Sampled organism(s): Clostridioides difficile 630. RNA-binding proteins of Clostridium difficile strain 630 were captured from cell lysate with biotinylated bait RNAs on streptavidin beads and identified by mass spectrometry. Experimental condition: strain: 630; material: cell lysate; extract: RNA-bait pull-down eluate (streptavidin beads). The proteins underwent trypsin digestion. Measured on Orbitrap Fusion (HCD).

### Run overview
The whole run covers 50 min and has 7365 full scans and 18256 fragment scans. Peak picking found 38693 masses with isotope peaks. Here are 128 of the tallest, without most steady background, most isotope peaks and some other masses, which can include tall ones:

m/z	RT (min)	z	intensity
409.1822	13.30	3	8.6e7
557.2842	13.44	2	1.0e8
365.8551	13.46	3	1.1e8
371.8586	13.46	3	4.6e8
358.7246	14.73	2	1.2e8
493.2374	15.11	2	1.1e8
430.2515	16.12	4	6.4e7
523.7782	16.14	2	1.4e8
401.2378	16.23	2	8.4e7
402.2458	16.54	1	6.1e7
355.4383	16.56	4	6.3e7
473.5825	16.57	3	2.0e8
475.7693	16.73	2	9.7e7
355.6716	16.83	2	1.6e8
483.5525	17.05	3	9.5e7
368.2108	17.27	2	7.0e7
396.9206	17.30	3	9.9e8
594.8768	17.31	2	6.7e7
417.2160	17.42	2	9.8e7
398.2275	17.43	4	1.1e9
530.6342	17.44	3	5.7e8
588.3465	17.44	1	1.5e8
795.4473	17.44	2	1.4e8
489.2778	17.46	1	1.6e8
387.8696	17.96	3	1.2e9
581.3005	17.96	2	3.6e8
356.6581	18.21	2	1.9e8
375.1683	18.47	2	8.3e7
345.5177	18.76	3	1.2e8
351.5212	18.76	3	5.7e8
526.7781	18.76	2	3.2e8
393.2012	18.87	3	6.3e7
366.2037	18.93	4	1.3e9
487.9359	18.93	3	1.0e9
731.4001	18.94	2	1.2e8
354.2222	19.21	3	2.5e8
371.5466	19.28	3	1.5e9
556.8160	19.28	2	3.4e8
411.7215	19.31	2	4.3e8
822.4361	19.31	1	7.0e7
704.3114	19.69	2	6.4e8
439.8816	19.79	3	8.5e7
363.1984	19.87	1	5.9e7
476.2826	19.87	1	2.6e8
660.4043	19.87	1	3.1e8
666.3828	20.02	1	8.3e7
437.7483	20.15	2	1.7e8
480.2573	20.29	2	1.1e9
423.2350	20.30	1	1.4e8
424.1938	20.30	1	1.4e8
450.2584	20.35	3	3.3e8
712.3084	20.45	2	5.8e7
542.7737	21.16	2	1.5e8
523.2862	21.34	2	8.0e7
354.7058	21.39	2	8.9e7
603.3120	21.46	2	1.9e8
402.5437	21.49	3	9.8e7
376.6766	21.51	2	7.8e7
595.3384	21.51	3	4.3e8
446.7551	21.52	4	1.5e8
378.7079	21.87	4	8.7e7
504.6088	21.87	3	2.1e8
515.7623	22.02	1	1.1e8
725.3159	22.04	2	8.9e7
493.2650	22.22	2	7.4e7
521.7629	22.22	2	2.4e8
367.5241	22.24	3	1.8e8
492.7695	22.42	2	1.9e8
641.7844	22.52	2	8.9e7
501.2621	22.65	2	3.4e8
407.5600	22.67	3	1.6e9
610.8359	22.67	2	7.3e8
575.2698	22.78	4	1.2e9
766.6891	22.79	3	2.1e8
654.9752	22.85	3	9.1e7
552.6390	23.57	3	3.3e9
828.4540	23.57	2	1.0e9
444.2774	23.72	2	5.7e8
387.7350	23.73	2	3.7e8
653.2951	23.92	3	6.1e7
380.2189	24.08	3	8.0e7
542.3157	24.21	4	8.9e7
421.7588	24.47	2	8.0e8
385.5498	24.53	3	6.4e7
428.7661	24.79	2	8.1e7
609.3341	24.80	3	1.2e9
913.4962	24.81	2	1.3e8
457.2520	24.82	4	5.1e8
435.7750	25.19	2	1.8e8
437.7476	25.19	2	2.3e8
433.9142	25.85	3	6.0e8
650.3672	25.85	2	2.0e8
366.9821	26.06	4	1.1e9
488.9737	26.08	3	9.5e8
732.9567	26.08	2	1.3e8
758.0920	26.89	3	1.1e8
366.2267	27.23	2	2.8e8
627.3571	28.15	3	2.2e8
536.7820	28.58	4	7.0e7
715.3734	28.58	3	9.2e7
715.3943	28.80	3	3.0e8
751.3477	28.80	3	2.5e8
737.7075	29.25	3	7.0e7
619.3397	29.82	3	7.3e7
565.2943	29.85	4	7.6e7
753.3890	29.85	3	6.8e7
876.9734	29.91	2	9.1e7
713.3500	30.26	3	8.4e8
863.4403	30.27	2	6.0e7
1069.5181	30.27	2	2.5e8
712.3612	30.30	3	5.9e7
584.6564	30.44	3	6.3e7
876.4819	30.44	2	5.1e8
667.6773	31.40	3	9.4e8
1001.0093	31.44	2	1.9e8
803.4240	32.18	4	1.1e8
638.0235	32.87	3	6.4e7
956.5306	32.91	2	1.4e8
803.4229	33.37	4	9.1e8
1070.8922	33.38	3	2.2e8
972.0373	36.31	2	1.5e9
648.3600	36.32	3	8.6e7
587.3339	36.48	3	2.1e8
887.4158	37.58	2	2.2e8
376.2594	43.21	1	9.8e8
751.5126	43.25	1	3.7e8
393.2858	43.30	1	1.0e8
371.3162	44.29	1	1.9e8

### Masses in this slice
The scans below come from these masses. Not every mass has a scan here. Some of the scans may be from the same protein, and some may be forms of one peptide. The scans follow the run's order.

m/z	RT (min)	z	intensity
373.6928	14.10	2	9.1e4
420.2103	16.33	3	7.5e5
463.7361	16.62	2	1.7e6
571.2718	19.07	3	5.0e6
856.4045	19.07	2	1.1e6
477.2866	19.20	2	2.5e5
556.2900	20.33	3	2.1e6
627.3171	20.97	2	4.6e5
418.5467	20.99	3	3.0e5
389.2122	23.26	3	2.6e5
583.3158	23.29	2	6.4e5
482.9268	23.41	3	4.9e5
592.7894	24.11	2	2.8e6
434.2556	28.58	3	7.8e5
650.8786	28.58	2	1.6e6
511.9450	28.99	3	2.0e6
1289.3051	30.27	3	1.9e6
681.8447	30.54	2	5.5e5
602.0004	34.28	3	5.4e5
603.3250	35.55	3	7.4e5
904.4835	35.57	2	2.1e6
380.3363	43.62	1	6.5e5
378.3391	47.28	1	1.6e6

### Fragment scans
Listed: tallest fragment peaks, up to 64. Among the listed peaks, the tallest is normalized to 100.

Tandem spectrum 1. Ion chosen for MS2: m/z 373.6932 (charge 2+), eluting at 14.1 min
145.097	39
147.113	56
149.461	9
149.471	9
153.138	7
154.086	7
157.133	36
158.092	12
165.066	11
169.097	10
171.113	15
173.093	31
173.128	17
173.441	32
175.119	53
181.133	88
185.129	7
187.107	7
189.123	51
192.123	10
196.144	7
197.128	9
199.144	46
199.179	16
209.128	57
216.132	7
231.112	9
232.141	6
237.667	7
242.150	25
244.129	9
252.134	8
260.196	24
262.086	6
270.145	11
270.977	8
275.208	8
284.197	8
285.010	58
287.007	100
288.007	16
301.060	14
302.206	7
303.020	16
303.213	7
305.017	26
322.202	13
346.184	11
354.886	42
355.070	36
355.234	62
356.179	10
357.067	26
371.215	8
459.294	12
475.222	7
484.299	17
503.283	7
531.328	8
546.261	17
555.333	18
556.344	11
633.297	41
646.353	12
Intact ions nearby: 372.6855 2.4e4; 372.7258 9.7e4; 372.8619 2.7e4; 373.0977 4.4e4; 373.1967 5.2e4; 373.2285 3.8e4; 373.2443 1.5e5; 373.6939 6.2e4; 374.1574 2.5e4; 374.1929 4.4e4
Candidate: ISAENGR (90%)
Matched peaks: 175.12: y1, 633.30: y6, 546.26: y5, 173.13: a2, 158.09: y1-17, 346.18: y3, 475.22: y4, 232.14: y2

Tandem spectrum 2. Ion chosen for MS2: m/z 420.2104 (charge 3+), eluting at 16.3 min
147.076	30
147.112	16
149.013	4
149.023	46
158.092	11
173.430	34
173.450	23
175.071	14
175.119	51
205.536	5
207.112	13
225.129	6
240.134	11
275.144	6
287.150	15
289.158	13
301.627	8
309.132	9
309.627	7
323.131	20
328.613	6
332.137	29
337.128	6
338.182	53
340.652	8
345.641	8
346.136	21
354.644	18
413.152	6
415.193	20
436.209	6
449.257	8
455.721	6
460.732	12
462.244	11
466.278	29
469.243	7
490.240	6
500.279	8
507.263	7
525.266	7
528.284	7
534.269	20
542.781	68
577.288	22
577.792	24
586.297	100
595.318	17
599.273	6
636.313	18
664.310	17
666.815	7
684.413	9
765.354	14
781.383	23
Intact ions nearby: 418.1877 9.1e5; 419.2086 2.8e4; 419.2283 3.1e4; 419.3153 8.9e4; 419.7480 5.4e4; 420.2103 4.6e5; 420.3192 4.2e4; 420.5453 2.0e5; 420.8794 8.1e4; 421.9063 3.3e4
Candidate: SSFRGEEKYR (99%)
Matched peaks: 586.30: y9(2+), 542.78: y8(2+), 338.18: y2, 175.12: y1, 147.08: a2, 466.28: y3, 577.79: y9-18(2+) M+1, 781.38: y6, 577.29: y9-18(2+), 534.27: y8-17(2+), 636.31: a6, 664.31: b6, 595.32: y4, 175.07: b2, 289.16: y4-18(2+), 460.73: y7-17(2+), 158.09: y1-17, 469.24: y7(2+), 490.24: int FRGE, 225.13: y3-17(2+)

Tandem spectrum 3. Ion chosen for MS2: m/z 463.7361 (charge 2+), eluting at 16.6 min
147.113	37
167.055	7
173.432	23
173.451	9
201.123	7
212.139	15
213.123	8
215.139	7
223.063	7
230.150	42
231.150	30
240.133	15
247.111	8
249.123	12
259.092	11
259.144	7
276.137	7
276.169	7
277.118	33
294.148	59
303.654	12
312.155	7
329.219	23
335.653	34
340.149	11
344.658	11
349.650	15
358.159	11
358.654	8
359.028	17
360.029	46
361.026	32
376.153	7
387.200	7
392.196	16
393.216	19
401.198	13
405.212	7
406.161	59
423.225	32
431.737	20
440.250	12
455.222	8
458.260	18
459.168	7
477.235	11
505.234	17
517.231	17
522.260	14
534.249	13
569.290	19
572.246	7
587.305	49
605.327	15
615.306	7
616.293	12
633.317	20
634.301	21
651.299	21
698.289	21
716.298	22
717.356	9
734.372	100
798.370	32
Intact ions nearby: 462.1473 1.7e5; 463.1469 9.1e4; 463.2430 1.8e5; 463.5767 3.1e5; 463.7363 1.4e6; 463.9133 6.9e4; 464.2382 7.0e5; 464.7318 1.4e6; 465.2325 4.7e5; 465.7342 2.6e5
Candidate: KFEEVM(ox)K (99%)
Matched peaks: 734.37: y6-64, 406.16: int FEE, 294.15: y2, 587.31: y5-64, 230.15: y2-64, 147.11: y1, 277.12: y2-17, 798.37: y6, 329.22: y3-64, 651.30: y5, 431.74: prec-64(2+), 633.32: b5, 393.22: y3, 458.26: y4-64, 517.23: b4-17, 505.23: y4-17, 605.33: a5, 522.26: y4, 534.25: b4, 616.29: b5-17, 358.16: int EEV, 340.15: int EEV-18, 455.22: prec-17(2+), 405.21: b3, 387.20: b3-18, 276.17: b2, 276.14: y2-18, 376.15: int EVM(ox), 259.14: b2-17, 615.31: b5-18

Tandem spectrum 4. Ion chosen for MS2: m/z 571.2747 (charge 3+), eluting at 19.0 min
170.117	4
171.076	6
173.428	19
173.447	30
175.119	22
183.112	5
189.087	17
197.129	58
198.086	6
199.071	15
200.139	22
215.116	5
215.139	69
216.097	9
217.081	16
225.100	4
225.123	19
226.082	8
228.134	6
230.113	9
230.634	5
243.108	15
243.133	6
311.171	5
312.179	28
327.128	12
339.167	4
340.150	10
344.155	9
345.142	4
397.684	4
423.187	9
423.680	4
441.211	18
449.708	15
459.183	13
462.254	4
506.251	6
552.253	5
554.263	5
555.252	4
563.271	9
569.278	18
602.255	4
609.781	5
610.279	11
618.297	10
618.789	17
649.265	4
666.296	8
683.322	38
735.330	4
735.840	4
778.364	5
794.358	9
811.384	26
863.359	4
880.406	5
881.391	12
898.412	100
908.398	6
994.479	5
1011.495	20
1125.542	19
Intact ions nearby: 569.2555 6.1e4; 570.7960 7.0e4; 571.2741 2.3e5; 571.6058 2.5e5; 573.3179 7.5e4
Candidate: EIDTQNISQNQEHR (90%)
Matched peaks: 898.41: y7, 215.14: a2, 683.32: y5, 312.18: y2, 811.38: y6, 175.12: y1, 200.14: int NI-28, 1011.50: y8, 225.12: b2-18, 1125.54: y9, 569.28: y4, 189.09: int DT-28, 618.79: y10-17(2+), 217.08: int DT, 199.07: int DT-18, 243.11: int QN, 449.71: y7(2+), 459.18: int DTQN, 327.13: int DTQ-18, 881.39: y7-17, 618.30: y10-18(2+), 340.15: b3-18, 794.36: y6-17, 230.11: int TQ, 216.10: int SQ, 344.16: int TQN, 563.27: y9(2+), 666.30: y5-17, 506.25: y8(2+), 198.09: int SQ-18, 228.13: int NI, 243.13: b2, 554.26: y9-18(2+), 880.41: y7-18, 552.25: y4-17, 994.48: y8-17, 345.14: int DTQ, 397.68: y6-17(2+), 735.33: y12(2+)

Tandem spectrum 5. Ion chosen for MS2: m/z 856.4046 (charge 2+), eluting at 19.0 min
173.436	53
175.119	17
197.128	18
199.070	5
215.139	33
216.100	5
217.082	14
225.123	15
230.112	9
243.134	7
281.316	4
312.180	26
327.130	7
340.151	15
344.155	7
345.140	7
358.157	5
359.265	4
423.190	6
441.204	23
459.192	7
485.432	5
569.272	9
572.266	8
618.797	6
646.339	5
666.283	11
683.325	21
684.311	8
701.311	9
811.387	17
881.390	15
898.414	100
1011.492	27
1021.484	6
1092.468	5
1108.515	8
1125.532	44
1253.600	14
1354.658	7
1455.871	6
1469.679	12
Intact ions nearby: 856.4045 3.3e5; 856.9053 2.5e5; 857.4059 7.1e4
The same neutral mass as scan 4, at another charge and at about the same time. The peaks in common include that scan's y1, y2, y4, y5, y6, y7, y8 and y9.
Candidate: EIDTQNISQNQEHR (99%)
Matched peaks: 898.41: y7, 1125.53: y9, 215.14: a2, 1011.49: y8, 312.18: y2, 441.20: b4-18, 683.33: y5, 175.12: y1, 811.39: y6, 225.12: b2-18, 340.15: b3-18, 881.39: y7-17, 217.08: int DT, 1253.60: y10, 1469.68: y12, 666.28: y5-17, 569.27: y4, 230.11: int TQ, 701.31: b6, 1108.52: y9-17, 327.13: int DTQ-18, 243.13: b2, 344.16: int TQN, 1354.66: y11, 345.14: int DTQ, 618.80: y10-17(2+), 199.07: int DT-18, 358.16: b3, 216.10: int SQ

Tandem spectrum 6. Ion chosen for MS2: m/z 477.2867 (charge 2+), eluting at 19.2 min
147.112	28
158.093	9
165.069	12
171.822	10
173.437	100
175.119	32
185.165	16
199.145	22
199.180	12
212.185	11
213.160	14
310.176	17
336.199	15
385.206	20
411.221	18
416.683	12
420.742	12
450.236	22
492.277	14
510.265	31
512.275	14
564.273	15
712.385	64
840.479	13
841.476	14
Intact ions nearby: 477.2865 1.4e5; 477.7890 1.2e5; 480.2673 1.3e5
Candidate: IKSITTYK (95%)
Matched peaks: 712.39: y6, 147.11: y1, 411.22: y3, 310.18: y2, 512.28: y4, 841.48: y7 M+1, 840.48: y7, 420.74: y7(2+)

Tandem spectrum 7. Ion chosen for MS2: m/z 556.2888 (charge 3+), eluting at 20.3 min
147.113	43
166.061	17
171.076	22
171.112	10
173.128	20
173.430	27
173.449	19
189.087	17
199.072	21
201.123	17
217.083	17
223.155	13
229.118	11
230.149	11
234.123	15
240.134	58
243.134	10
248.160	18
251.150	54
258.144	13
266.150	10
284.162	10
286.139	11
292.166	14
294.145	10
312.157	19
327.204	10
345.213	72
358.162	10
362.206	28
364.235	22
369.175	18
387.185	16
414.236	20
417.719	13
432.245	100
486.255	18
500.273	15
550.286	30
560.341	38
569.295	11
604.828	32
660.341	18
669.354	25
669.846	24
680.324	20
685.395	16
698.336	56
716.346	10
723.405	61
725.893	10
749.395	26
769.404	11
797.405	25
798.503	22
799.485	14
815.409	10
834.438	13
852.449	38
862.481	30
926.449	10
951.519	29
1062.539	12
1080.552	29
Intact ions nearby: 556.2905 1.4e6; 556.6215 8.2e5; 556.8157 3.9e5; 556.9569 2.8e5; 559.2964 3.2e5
Candidate: ESIEKEVEYKSPTK (99%)
Matched peaks: 432.25: y4, 345.21: y3, 723.41: y6, 240.13: int EK-18, 698.34: b6-18, 147.11: y1, 852.45: y7, 560.34: y5, 604.83: y10(2+), 550.29: prec-18(3+), 1080.55: y9, 951.52: y8, 362.21: y6(2+), 669.35: y11(2+), 797.41: b7-18, 199.07: b2-18, 414.24: y4-18, 173.13: int SI-28, 312.16: b3-18, 248.16: y2, 486.26: int EKEV, 369.18: int EKE-18, 660.34: y11-18(2+), 217.08: b2, 189.09: a2, 201.12: int SI, 387.19: int EKE, 500.27: int IEKE, 292.17: int YK, 834.44: y7-18, 417.72: y7-18(2+), 258.14: int EK, 1062.54: y9-18, 569.30: b5-18, 769.40: y13(2+), 230.15: y2-18, 229.12: int EV, 286.14: int SPT, 725.89: y12(2+), 926.45: b8-18, 243.13: int IE, 716.35: b6, 327.20: y3-18, 358.16: int EVE, 815.41: b7

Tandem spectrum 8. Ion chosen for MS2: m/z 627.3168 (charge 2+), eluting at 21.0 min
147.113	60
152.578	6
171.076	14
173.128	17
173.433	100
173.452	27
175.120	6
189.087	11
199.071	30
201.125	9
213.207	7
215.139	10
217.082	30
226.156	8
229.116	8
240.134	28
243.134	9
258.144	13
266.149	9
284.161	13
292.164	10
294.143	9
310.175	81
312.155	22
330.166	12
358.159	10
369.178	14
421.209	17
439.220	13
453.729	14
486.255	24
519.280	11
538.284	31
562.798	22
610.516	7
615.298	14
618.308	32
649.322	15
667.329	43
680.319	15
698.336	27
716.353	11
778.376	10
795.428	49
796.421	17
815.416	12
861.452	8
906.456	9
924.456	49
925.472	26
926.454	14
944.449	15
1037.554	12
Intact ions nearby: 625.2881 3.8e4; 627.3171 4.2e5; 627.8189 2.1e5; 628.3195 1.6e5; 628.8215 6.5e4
Relative to scan 7, this peptide measures about 413.23 Da lighter. The peaks in common include scan 7's b2, b6, b7 and y1. Moved by the same mass, divided by the ion's charge: that scan's y6 to 310.18 (y2 here), y7 to 439.22 (y3 here), y8 to 538.28 (y4 here), y9 to 667.33 (y5 here), y12(2+) to 519.28 (y8(2+) here).
Candidate: ESIEKEVEYK (99%)
Matched peaks: 310.18: y2, 147.11: y1, 924.46: y7, 795.43: y6, 667.33: y5, 618.31: prec-18(2+), 538.28: y4, 217.08: b2, 199.07: b2-18, 240.13: int EK-18, 698.34: b6-18, 486.26: int EKEV, 312.16: b3-18, 562.80: y9(2+), 421.21: y3-18, 173.13: int SI-28, 649.32: y5-18, 944.45: b8, 926.45: b8-18, 453.73: y7-18(2+), 439.22: y3, 258.14: int EK, 330.17: b3, 815.42: b7, 1037.55: y8, 716.35: b6, 519.28: y8(2+), 189.09: a2, 292.16: y2-18, 215.14: int IE-28, 358.16: int EVE, 243.13: int IE, 201.13: int SI, 906.46: y7-18

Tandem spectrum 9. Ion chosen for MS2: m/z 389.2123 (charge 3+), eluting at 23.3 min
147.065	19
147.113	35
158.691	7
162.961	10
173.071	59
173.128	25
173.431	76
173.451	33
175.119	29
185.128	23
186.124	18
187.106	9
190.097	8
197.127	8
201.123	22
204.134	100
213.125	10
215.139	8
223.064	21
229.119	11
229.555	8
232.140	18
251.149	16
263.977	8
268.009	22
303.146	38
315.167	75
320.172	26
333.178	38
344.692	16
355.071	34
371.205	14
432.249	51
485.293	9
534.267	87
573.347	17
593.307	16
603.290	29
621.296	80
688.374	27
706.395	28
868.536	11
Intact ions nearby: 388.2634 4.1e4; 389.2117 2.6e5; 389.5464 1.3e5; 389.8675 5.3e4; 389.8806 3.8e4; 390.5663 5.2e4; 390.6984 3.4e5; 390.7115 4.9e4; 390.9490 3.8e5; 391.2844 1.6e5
Candidate: YRVDSLVEGK (99%)
Matched peaks: 204.13: y2, 534.27: b4, 621.30: b5, 315.17: y3-18, 432.25: y4, 333.18: y3, 303.15: b2-17, 147.11: y1, 603.29: b5-18, 320.17: b2, 173.13: int SL-28, 201.12: int SL, 186.12: y2-18, 593.31: a5, 371.21: int RVD, 229.12: int VE, 187.11: y2-17

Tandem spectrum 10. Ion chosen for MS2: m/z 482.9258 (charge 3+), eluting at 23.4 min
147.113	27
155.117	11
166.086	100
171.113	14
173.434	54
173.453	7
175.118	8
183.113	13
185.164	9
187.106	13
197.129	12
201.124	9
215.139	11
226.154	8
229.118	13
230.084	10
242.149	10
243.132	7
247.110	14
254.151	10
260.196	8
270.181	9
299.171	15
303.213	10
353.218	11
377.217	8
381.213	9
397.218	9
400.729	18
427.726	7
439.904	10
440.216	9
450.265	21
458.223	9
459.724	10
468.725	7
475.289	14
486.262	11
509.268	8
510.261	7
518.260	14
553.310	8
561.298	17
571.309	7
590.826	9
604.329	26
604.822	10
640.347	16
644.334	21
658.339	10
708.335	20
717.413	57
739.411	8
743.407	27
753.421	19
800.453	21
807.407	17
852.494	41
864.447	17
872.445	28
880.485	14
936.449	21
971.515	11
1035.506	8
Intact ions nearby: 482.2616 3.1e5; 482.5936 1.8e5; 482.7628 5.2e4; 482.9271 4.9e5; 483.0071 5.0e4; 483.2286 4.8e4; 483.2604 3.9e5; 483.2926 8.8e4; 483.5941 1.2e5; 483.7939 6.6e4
Candidate: IQGLVEVM(ox)EERK (99%)
Matched peaks: 872.45: y7-64, 743.41: y6-64, 147.11: y1, 644.33: y5-64, 936.45: y7, 708.34: y5, 807.41: y6, 561.30: y4, 299.17: b3, 518.26: y8(2+), 971.52: y8-64, 486.26: y8-64(2+), 303.21: y2, 459.72: y7-18(2+), 242.15: b2, 658.34: y11-18(2+), 1035.51: y8, 468.73: y7(2+)

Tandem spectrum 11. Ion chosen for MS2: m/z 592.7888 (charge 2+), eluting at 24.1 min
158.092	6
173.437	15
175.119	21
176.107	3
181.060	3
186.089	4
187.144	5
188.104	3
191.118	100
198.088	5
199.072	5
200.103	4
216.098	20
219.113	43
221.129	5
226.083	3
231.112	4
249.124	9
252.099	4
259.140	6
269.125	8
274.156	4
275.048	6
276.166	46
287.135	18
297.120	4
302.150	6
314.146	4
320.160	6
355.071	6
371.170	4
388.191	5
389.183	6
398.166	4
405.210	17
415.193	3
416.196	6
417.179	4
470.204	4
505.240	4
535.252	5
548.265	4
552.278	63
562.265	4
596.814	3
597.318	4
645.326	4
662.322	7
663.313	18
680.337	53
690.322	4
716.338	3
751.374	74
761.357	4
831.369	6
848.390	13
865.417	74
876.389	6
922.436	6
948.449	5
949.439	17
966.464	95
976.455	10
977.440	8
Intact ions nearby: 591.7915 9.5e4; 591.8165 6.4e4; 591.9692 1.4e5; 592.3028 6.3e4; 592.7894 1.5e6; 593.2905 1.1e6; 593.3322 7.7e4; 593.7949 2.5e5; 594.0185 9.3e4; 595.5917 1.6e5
Candidate: AFTNAQFETR (99%)
Matched peaks: 191.12: a2, 966.46: y8, 865.42: y7, 751.37: y6, 552.28: y4, 680.34: y5, 276.17: y2, 219.11: b2, 175.12: y1, 216.10: int TN, 663.31: y5-17, 287.14: int TNA, 405.21: y3, 949.44: y8-17, 848.39: y7-17, 249.12: int FT, 269.13: int TNA-18, 662.32: y5-18, 416.20: b4-18, 320.16: b3, 302.15: b3-18, 158.09: y1-17, 259.14: y2-17, 535.25: y4-17, 948.45: y8-18, 221.13: int FT-28, 198.09: int TN-18, 231.11: int FT-18, 548.27: y9-18(2+), 417.18: b4-17, 314.15: int NAQ, 200.10: int AQ, 505.24: b5, 186.09: int NA, 415.19: int TNAQ, 188.10: int TN-28

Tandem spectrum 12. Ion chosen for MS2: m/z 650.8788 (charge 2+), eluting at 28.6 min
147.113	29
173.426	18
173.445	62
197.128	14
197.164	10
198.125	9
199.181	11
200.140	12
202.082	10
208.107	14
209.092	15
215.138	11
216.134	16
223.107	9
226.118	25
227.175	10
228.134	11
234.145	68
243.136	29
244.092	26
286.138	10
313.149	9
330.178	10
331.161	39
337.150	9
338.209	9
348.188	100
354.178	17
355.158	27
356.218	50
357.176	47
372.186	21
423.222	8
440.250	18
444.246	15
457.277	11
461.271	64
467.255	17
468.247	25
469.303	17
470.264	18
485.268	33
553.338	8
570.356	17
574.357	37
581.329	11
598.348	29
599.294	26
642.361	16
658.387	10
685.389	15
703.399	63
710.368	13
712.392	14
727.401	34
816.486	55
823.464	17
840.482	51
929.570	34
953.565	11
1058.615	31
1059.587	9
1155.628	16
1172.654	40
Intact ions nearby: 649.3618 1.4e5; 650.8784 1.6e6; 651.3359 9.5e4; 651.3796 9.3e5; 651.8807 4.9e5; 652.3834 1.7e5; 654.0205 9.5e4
Candidate: KNELIEIINSK (99%)
Matched peaks: 348.19: y3, 234.15: y2, 461.27: y4, 703.40: y6, 816.49: y7, 840.48: b7, 356.22: int ELI, 357.18: int NEL, 1172.65: y10, 331.16: y3-17, 574.36: y5, 727.40: b6, 929.57: y8, 485.27: b4, 1058.62: y9, 598.35: b5, 243.14: int EL, 147.11: y1, 355.16: b3-17, 244.09: int NE, 468.25: b4-17, 226.12: b2-17, 372.19: b3, 470.26: int NELI, 467.26: b4-18, 354.18: b3-18, 469.30: int LIEI, 823.46: b7-17, 216.13: y2-18, 642.36: prec-17(2+), 1155.63: y10-17, 444.25: y4-17, 685.39: y6-18, 710.37: b6-17, 200.14: int IN-28, 457.28: a4, 215.14: int EL-28, 199.18: int LI-28, 953.57: b8, 228.13: int IN, 581.33: b5-17, 227.18: int LI, 202.08: int NS, 330.18: y3-18, 338.21: int ELI-18

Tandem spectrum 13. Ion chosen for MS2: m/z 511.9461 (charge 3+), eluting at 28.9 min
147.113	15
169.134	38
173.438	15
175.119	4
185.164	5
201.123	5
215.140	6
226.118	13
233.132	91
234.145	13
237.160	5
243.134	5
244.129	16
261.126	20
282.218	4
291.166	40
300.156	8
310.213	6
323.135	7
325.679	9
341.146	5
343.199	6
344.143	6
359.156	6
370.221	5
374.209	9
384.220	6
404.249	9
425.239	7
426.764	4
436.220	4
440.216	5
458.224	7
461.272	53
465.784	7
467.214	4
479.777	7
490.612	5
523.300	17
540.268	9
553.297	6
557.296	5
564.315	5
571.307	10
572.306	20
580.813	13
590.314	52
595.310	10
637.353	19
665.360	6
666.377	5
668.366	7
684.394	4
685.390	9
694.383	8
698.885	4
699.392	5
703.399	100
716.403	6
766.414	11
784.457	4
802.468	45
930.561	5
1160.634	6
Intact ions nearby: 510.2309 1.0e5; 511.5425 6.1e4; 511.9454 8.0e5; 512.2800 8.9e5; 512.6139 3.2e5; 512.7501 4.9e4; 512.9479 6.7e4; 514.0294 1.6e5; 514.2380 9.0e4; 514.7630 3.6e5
Candidate: M(ox)ILDDKVLEGLGSK (99%)
Matched peaks: 703.40: y7, 233.13: a2, 461.27: y5, 590.31: y6, 802.47: y8, 291.17: y3, 261.13: b2, 572.31: y6-18, 637.35: y12(2+), 523.30: y10(2+), 244.13: int DK, 147.11: y1, 234.15: y2, 580.81: y11(2+), 404.25: y4, 374.21: b3, 540.27: b5-64, 685.39: y7-18, 300.16: int LEG, 465.78: y9(2+), 458.22: int DDKV, 668.37: b6-64, 425.24: y12(3+), 215.14: int LE-28, 310.21: b3-64, 343.20: y7-18(2+), 344.14: int LDD, 359.16: int DDK, 243.13: int LE, 930.56: y9, 490.61: prec-64(3+), 784.46: y8-18

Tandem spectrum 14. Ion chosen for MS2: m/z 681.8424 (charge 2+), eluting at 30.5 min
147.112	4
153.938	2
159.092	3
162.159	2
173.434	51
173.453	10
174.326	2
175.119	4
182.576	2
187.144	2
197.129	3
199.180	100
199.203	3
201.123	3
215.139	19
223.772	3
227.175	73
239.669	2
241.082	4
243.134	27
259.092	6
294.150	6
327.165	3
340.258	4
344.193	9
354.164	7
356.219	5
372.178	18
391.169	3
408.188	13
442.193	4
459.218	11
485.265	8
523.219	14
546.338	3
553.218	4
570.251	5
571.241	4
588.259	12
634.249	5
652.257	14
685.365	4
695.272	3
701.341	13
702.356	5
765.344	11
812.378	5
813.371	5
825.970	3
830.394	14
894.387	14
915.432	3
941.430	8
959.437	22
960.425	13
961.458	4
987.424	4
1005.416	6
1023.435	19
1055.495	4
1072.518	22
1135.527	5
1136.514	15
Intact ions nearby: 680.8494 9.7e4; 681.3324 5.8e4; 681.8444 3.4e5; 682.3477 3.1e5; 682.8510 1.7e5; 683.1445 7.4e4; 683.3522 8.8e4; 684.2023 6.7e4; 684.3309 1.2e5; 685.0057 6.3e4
Candidate: LLIEELEDNM(ox)K (99%)
Matched peaks: 199.18: a2, 227.18: b2, 243.13: int IE, 959.44: y8-64, 1072.52: y9-64, 1023.44: y8, 215.14: int IE-28, 372.18: int IEE, 1136.51: y9, 830.39: y7-64, 652.26: y5, 523.22: y4, 894.39: y7, 701.34: y6-64, 408.19: y3, 588.26: y5-64, 459.22: y4-64, 765.34: y6, 344.19: y3-64, 354.16: int IEE-18, 294.15: y2, 1005.42: y8-18, 259.09: int EE, 356.22: int LIE, 634.25: y5-18, 340.26: b3, 147.11: y1, 241.08: int EE-18, 391.17: y3-17

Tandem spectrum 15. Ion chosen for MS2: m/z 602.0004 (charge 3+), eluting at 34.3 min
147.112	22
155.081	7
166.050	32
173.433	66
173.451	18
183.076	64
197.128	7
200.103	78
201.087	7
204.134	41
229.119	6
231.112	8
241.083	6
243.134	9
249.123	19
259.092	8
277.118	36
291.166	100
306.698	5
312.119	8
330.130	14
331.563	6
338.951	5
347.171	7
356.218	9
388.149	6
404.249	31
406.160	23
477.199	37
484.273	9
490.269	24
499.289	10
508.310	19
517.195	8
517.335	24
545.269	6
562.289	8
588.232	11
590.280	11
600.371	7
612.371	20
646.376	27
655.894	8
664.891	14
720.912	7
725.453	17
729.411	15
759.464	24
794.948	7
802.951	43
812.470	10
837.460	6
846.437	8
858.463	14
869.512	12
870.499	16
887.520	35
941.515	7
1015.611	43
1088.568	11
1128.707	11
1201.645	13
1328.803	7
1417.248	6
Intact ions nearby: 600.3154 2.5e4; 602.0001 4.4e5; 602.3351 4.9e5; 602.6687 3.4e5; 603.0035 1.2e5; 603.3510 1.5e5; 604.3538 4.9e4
Candidate: AQFEEAIKQLEIISGK (99%)
Matched peaks: 291.17: y3, 200.10: b2, 183.08: b2-17, 802.95: y14(2+), 1015.61: y9, 204.13: y2, 477.20: int FEEA, 277.12: int FE, 887.52: y8, 404.25: y4, 646.38: y6, 759.46: y7, 517.34: y5, 406.16: int FEE, 147.11: y1, 508.31: y9(2+), 249.12: int FE-28, 870.50: y8-17, 729.41: y13(2+), 664.89: y12(2+), 330.13: int EEA, 858.46: y15-17(2+), 869.51: y8-18, 588.23: b5-17, 1128.71: y10, 499.29: int KQLE, 484.27: int QLEI, 356.22: int LEI, 243.13: int LE, 259.09: int EE, 655.89: y12-18(2+), 312.12: int EEA-18, 201.09: int EA, 347.17: b3, 600.37: y11(2+), 388.15: int FEE-18, 241.08: int EE-18

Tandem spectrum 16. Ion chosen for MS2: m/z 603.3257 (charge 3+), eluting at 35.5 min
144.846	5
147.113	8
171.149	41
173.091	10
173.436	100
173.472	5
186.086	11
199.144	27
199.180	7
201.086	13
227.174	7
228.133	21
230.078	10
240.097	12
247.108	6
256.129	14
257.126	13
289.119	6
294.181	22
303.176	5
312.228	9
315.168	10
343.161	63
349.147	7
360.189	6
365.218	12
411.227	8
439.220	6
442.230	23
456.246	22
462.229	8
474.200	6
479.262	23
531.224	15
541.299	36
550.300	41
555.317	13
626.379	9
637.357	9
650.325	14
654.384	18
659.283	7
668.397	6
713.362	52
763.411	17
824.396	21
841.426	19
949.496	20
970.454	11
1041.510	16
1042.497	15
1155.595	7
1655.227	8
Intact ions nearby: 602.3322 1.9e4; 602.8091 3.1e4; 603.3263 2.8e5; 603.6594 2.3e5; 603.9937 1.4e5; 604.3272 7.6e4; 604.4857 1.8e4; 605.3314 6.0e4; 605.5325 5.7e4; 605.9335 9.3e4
Candidate: VVINDLLAEQYANAFK (99%)
Matched peaks: 343.16: int IND, 713.36: y6, 550.30: y5, 171.15: a2, 541.30: b5, 199.14: b2, 442.23: int VIND, 479.26: y4, 294.18: y2, 456.25: int INDL, 228.13: int IN, 824.40: y7-17, 841.43: y7, 654.38: b6, 1041.51: y9, 257.13: int ANA, 201.09: int AE, 365.22: y3, 186.09: int AN, 970.45: y8, 173.09: int AE-28, 230.08: int ND, 312.23: b3, 637.36: b6-17, 462.23: y4-17, 147.11: y1, 227.17: int LL, 199.18: int LL-28

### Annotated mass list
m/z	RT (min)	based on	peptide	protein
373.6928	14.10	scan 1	ISAENGR	hadB
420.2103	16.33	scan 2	SSFRGEEKYR	hadB
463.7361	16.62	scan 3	KFEEVM(ox)K	hadB
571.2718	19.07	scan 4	EIDTQNISQNQEHR	rho
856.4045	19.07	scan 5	EIDTQNISQNQEHR	rho
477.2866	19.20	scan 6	IKSITTYK	rho
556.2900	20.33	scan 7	ESIEKEVEYKSPTK	rho
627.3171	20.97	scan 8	ESIEKEVEYK	rho
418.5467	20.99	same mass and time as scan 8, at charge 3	ESIEKEVEYK	rho
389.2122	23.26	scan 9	YRVDSLVEGK	hadB
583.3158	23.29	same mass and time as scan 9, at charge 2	YRVDSLVEGK	hadB
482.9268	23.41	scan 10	IQGLVEVM(ox)EERK	hadB
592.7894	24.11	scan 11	AFTNAQFETR	hadB
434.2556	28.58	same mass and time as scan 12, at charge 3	KNELIEIINSK	rho
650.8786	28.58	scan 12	KNELIEIINSK	rho
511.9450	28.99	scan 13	M(ox)ILDDKVLEGLGSK	rho
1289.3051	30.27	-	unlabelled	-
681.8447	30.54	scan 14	LLIEELEDNM(ox)K	hadB
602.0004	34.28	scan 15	AQFEEAIKQLEIISGK	hadB
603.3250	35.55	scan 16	VVINDLLAEQYANAFK	hadB
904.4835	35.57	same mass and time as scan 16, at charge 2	VVINDLLAEQYANAFK	hadB
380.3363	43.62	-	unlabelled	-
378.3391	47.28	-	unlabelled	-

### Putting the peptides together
- Scans 1, 2, 3, 9, 10, 11, 14, 15 and 16: 9 peptides of (R)-2-hydroxyisocaproyl-CoA dehydratase alpha subunit (hadB, Q5U924). These scans cover residues 9-24, 158-173, 179-192, 236-246, 250-259, 325-334 and 380-401 of its 408 residues.
- Scans 4, 5, 6, 7, 8, 12 and 13: 6 peptides of Transcription termination factor Rho (rho, Q180Y6). These scans cover residues 1-14, 28-46, 78-91 and 97-110 of its 529 residues.